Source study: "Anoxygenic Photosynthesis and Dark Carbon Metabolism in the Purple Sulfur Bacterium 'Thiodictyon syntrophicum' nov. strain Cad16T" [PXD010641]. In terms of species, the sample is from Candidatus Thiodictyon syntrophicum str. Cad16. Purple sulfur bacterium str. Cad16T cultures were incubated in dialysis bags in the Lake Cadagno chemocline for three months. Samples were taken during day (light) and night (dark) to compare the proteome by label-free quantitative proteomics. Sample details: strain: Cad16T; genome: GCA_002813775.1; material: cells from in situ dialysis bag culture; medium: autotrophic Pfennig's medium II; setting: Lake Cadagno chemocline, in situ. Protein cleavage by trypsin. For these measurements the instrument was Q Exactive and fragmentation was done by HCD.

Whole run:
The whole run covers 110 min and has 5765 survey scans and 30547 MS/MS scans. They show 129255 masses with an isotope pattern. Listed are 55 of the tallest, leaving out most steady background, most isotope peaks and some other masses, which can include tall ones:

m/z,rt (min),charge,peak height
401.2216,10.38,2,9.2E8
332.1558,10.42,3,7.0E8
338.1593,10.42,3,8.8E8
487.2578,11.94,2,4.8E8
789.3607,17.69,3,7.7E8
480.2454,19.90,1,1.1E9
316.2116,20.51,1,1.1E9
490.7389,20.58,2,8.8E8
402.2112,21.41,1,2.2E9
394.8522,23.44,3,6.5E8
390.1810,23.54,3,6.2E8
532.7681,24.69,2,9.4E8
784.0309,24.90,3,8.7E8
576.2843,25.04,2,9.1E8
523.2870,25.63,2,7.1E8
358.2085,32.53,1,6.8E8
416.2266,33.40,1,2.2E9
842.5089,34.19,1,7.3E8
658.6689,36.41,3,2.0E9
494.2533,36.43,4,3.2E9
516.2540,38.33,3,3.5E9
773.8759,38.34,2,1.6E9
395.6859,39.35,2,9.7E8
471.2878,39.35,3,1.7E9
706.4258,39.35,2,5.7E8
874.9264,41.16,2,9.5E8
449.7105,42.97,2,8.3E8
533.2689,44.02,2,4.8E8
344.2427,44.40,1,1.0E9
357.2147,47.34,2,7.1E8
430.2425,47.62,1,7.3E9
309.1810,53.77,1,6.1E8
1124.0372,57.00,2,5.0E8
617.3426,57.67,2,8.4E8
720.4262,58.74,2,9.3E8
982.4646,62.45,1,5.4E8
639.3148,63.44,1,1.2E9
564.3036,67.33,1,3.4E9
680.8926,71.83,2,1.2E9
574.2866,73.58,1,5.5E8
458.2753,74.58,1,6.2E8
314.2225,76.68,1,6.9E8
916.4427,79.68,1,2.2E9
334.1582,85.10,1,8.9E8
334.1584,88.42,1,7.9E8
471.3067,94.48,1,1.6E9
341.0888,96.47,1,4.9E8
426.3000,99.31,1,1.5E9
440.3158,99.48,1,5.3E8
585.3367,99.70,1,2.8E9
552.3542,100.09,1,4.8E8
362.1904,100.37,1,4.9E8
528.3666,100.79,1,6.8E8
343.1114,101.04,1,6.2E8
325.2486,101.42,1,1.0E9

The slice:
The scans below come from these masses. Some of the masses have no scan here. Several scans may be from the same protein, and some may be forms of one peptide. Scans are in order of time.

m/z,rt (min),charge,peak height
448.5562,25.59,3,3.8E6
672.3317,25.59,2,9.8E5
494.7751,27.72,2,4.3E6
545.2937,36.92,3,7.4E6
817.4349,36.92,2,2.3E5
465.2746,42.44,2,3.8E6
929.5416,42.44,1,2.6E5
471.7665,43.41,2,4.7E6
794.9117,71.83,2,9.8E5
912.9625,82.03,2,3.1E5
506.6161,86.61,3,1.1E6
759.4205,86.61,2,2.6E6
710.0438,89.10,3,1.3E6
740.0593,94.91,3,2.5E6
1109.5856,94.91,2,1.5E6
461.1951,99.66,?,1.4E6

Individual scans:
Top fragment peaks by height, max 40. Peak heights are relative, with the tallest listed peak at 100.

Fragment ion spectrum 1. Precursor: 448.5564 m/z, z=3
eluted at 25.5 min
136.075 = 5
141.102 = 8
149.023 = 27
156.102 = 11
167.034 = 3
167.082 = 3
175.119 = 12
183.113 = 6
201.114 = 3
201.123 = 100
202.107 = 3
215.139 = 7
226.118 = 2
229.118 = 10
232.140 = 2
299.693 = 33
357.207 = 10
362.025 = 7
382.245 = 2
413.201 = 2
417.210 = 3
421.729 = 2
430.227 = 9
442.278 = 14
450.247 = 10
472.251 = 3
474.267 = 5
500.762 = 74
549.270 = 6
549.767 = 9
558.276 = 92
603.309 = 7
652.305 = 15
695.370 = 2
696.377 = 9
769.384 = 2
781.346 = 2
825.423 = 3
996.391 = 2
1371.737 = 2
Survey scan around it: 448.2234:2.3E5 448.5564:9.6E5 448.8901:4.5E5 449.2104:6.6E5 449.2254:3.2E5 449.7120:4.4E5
ID: DIDGTEDRPIGR, very strong
Protein: DNA-directed RNA polymerase subunit alpha (rpoA, A0A2K8UDK4, Candidatus Thiodictyon)
Peak annotations:
y1: 175.119
y2: 232.140
y4: 442.278
y5^2+: 299.693
y6^2+: 357.207
y7^2+: 421.729
y8^2+: 472.251
y9^2+: 500.762
y10^2+: 558.276
b2: 229.118
y6-NH3: 696.377
y7-NH3: 825.423
y10-H2O^2+: 549.270
y10-NH3^2+: 549.767
a2: 201.123

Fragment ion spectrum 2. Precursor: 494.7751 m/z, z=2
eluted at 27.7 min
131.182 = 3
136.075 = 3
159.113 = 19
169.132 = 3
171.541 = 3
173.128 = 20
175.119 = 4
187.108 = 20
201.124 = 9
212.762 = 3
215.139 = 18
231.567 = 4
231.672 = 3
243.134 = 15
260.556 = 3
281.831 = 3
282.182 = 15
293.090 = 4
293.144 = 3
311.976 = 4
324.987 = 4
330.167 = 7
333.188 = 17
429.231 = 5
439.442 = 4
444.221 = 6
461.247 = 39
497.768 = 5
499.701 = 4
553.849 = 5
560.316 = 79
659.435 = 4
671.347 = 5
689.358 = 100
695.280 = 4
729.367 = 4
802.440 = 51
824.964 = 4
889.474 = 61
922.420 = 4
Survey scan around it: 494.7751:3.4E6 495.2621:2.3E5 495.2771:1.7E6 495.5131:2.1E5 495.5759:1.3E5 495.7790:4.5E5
ID: VSIEVQSAR, very strong
Protein: DNA-directed RNA polymerase subunit alpha (rpoA, A0A2K8UDK4, Candidatus Thiodictyon)
Peak annotations:
y1: 175.119
y3: 333.188
y4: 461.247
y5: 560.316
y6: 689.358
y7: 802.440
y8: 889.474
b2: 187.108
b4: 429.231
y4-NH3: 444.221
y6-H2O: 671.347
b3-H2O: 282.182
a2: 159.113
internal-SI-CO: 173.128
internal-SI: 201.124
internal-IE-CO: 215.139
internal-IE: 243.134
internal-SIE: 330.167

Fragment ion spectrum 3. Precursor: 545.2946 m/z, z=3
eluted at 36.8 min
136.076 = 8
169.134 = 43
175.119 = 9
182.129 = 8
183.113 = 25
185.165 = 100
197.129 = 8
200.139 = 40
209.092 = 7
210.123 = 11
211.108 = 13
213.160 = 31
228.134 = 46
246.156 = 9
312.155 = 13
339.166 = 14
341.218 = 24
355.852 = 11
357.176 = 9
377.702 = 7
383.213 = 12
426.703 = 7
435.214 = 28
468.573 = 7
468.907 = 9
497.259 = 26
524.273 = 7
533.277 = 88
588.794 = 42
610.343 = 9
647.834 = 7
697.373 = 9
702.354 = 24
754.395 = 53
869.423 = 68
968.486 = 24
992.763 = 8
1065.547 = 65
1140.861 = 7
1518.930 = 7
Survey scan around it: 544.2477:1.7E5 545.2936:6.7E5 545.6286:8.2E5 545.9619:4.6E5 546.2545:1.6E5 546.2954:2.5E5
ID: IVQVEPVDGSLNHAR, very strong
Protein: DNA-directed RNA polymerase subunit alpha (rpoA, A0A2K8UDK4, Candidatus Thiodictyon)
Peak annotations:
y1: 175.119
y2: 246.156
y3: 383.213
y4: 497.259
y5: 610.343
y6: 697.373
y7: 754.395
y7^2+: 377.702
y8: 869.423
y8^2+: 435.214
y9: 968.486
y10: 1065.547
y10^2+: 533.277
b2: 213.160
b3: 341.218
y8-NH3^2+: 426.703
y10-H2O^2+: 524.273
y11-H2O^2+: 588.794
y13-H2O^2+: 702.354
a2: 185.165
internal-PV-CO: 169.134
internal-PV: 197.129
internal-VQ-CO: 200.139
internal-VQ: 228.134
internal-PVD: 312.155
internal-QVE-H2O: 339.166
internal-QVE: 357.176

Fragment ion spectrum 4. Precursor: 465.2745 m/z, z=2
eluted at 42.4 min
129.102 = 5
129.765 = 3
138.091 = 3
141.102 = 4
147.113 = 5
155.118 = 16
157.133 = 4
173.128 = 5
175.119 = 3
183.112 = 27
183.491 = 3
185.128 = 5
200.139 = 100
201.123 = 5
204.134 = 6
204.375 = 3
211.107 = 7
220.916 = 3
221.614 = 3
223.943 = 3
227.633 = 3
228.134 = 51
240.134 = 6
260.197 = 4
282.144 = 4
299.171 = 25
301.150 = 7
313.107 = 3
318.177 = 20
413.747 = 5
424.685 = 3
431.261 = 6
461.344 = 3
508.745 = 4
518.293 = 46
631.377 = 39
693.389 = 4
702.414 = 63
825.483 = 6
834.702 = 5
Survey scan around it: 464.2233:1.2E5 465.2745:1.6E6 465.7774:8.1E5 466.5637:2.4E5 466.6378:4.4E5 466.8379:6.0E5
ID: NLAISLNGK, very strong
Protein: DNA-directed RNA polymerase subunit alpha (rpoA, A0A2K8UDK4, Candidatus Thiodictyon)
Peak annotations:
y1: 147.113
y2: 204.134
y3: 318.177
y4: 431.261
y5: 518.293
y6: 631.377
y7: 702.414
b2: 228.134
b3: 299.171
y1-H2O: 129.102
y3-NH3: 301.150
b2-NH3: 211.107
b3-NH3: 282.144
a2: 200.139
internal-LA-CO: 157.133
internal-IS-CO: 173.128
internal-IS-H2O: 183.112
internal-LA: 185.128
internal-IS: 201.123

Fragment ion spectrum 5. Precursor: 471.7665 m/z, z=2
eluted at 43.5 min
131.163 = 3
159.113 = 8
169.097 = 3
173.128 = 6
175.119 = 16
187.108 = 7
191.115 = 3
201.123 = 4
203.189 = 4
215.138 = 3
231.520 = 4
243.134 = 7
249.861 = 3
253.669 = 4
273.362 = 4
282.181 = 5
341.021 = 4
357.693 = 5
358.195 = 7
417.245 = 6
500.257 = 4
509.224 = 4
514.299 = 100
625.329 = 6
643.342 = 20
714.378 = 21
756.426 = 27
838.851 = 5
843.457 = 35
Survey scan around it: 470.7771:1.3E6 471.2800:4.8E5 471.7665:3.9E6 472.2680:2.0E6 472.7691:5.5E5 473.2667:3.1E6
ID: VSLEPLER, very strong
Protein: DNA-directed RNA polymerase subunit alpha (rpoA, A0A2K8UDK4, Candidatus Thiodictyon)
Peak annotations:
y1: 175.119
y3: 417.245
y4: 514.299
y5: 643.342
y6: 756.426
y7: 843.457
b2: 187.108
y5-H2O: 625.329
b2-H2O: 169.097
b3-H2O: 282.181
a2: 159.113
internal-SL-CO: 173.128
internal-SL: 201.123
internal-LE-CO: 215.138
internal-LE: 243.134

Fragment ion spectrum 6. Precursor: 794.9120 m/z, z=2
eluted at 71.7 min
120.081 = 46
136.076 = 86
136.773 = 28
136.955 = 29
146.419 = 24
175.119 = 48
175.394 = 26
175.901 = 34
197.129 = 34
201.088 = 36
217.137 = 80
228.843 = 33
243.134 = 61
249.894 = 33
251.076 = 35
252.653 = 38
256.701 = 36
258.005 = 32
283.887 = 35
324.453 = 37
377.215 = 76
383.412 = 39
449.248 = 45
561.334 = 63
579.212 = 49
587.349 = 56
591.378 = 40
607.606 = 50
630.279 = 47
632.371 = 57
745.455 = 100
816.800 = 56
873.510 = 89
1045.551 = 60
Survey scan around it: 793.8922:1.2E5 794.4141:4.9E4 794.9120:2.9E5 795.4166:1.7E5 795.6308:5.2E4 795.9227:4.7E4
ID: LENDGWQLAAITTR at M+1, very strong
Protein: DUF4878 domain-containing protein (THSYN_17370, A0A2K8UAV4, Candidatus Thiodictyon)
Peak annotations:
y1: 175.119
y3: 377.215
y5: 561.334
y6: 632.371
y7: 745.455
y8: 873.510
b2: 243.134

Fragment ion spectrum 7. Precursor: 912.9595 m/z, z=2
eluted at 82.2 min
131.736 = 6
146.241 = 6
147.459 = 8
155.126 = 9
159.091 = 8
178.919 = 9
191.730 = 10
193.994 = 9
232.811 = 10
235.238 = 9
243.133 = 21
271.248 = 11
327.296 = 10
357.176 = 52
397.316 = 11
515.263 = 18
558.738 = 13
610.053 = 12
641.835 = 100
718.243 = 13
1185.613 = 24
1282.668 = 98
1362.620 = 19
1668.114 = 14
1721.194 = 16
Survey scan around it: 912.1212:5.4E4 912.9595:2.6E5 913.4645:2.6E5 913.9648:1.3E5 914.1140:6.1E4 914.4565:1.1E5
ID: LENWPPENIDELSIR, strong
Protein: DNA-directed RNA polymerase subunit alpha (rpoA, A0A2K8UDK4, Candidatus Thiodictyon)
Peak annotations:
y10: 1185.613
y11: 1282.668
y11^2+: 641.835
b2: 243.133
b3: 357.176
immonium W: 159.091

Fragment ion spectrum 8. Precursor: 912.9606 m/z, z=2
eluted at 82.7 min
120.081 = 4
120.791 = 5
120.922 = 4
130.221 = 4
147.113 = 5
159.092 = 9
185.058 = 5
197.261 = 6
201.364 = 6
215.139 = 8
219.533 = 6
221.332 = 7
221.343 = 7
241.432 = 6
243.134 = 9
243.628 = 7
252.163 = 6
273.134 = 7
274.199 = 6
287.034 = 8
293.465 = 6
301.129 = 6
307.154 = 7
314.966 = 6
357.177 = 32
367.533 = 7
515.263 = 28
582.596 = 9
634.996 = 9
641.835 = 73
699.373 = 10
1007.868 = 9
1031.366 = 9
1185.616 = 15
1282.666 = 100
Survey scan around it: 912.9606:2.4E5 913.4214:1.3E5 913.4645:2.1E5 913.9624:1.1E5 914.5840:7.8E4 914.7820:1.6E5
Same precursor as scan 7. The peaks in common include scan 7's b2, b3, y10, y11 and y11^2+.
ID: LENWPPENIDELSIR, strong
Protein: DNA-directed RNA polymerase subunit alpha (rpoA, A0A2K8UDK4, Candidatus Thiodictyon)
Peak annotations:
y10: 1185.616
y11: 1282.666
y11^2+: 641.835
b2: 243.134
b3: 357.177
a2: 215.139
internal-NW-CO: 273.134
internal-NW: 301.129
immonium W: 159.092

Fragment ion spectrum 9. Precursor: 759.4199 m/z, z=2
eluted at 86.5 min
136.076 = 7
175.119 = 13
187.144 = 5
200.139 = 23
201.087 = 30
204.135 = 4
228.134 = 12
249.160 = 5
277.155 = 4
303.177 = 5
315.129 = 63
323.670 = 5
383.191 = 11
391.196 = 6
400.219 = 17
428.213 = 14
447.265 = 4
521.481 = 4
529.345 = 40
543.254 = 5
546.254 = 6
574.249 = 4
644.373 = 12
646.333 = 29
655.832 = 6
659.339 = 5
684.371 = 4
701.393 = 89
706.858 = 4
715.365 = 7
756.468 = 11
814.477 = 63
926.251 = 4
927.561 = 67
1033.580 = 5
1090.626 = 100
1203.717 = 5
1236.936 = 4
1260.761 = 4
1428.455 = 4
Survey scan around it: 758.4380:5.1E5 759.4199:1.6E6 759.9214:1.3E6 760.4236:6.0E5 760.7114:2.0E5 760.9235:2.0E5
ID: AENIYLIGDLIQR, very strong
Protein: DNA-directed RNA polymerase subunit alpha (rpoA, A0A2K8UDK4, Candidatus Thiodictyon)
Peak annotations:
y1: 175.119
y2: 303.177
y4: 529.345
y5: 644.373
y6: 701.393
y7: 814.477
y8: 927.561
y9: 1090.626
y10: 1203.717
b2: 201.087
b3: 315.129
b4: 428.213
y6-NH3: 684.371
b5-NH3: 574.249
a4: 400.219
internal-NI-CO: 200.139
internal-NI: 228.134
internal-IY-CO: 249.160
internal-IY: 277.155
internal-NIY: 391.196
immonium Y: 136.076

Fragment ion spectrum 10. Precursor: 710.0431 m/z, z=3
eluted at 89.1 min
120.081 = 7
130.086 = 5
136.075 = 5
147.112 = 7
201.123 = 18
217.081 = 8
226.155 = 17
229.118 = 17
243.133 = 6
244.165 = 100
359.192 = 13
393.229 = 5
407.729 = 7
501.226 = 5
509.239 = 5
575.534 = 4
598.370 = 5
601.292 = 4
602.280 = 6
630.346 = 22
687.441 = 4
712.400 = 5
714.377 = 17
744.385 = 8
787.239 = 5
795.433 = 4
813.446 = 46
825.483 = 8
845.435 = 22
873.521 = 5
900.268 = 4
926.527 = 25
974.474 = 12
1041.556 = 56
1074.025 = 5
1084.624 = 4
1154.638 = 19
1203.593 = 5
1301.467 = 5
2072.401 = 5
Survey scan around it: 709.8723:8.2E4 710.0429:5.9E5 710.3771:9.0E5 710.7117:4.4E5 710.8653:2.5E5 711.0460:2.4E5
ID: TDLDRLVIDLETNGTIDPK, very strong
Protein: DNA-directed RNA polymerase subunit alpha (rpoA, A0A2K8UDK4, Candidatus Thiodictyon)
Peak annotations:
y1: 147.112
y2: 244.165
y3: 359.192
y6: 630.346
y7: 744.385
y8: 845.435
y9: 974.474
b2: 217.081
b5: 601.292
b6: 714.377
b7: 813.446
b8: 926.527
b9: 1041.556
b10: 1154.638
y1-NH3: 130.086
y2-H2O: 226.155
b7-H2O: 795.433
internal-DL-CO: 201.123
internal-DL: 229.118
internal-LE: 243.133

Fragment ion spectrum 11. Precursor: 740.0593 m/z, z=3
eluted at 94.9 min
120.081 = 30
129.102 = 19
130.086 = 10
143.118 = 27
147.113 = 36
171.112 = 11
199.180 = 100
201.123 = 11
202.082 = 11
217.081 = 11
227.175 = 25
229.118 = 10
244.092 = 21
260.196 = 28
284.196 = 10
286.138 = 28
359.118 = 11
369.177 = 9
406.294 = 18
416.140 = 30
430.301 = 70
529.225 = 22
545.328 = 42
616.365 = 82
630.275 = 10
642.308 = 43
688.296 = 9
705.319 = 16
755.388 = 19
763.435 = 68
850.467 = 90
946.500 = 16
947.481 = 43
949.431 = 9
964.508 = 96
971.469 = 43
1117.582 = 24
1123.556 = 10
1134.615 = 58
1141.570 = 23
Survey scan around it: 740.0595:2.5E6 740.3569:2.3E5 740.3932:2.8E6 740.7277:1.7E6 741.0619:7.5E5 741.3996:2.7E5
ID: LIDDQGITDLGLNSFADGLIK, very strong
Protein: DUF4878 domain-containing protein (THSYN_17370, A0A2K8UAV4, Candidatus Thiodictyon)
Peak annotations:
y1: 147.113
y2: 260.196
y4: 430.301
y5: 545.328
y6: 616.365
y7: 763.435
y8: 850.467
y9: 964.508
y11: 1134.615
b2: 227.175
b6: 642.308
b7: 755.388
b9: 971.469
b11: 1141.570
y1-H2O: 129.102
y1-NH3: 130.086
y9-H2O: 946.500
y9-NH3: 947.481
y11-NH3: 1117.582
b11-H2O: 1123.556
a2: 199.180
internal-GI-CO: 143.118
internal-GI: 171.112
internal-ID-CO: 201.123
internal-NS: 202.082
internal-TD: 217.081
internal-ID: 229.118
internal-DQ: 244.092
internal-LGL: 284.196
internal-DLG: 286.138
internal-DDQ: 359.118
internal-DDQG: 416.140
immonium F: 120.081

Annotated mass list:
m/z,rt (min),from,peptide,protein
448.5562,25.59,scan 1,DIDGTEDRPIGR,rpoA
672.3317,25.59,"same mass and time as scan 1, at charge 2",DIDGTEDRPIGR,rpoA
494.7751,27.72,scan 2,VSIEVQSAR,rpoA
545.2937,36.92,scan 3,IVQVEPVDGSLNHAR,rpoA
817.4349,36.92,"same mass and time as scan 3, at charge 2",IVQVEPVDGSLNHAR,rpoA
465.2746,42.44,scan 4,NLAISLNGK,rpoA
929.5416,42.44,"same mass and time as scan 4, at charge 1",NLAISLNGK,rpoA
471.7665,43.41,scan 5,VSLEPLER,rpoA
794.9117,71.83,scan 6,LENDGWQLAAITTR at M+1,DUF4878 domain-containing protein (A0A2K8UAV4)
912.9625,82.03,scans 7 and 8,LENWPPENIDELSIR,rpoA
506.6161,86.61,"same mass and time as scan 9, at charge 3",AENIYLIGDLIQR,rpoA
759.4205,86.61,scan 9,AENIYLIGDLIQR,rpoA
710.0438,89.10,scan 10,TDLDRLVIDLETNGTIDPK,rpoA
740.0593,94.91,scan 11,LIDDQGITDLGLNSFADGLIK,DUF4878 domain-containing protein (A0A2K8UAV4)
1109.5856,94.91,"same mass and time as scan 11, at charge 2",LIDDQGITDLGLNSFADGLIK,DUF4878 domain-containing protein (A0A2K8UAV4)
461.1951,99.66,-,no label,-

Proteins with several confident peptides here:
- Scans 1, 2, 3, 4, 5, 7, 8, 9 and 10: 8 peptides of DNA-directed RNA polymerase subunit alpha (rpoA, A0A2K8UDK4, Candidatus Thiodictyon). These scans cover residues 13-35, 89-97, 160-171, 184-192, 197-215, 277-289 and 323-337 of its 337 residues.
- Scans 6 and 11: 2 peptides of DUF4878 domain-containing protein (THSYN_17370, A0A2K8UAV4, Candidatus Thiodictyon). These scans cover residues 108-142 of its 280 residues.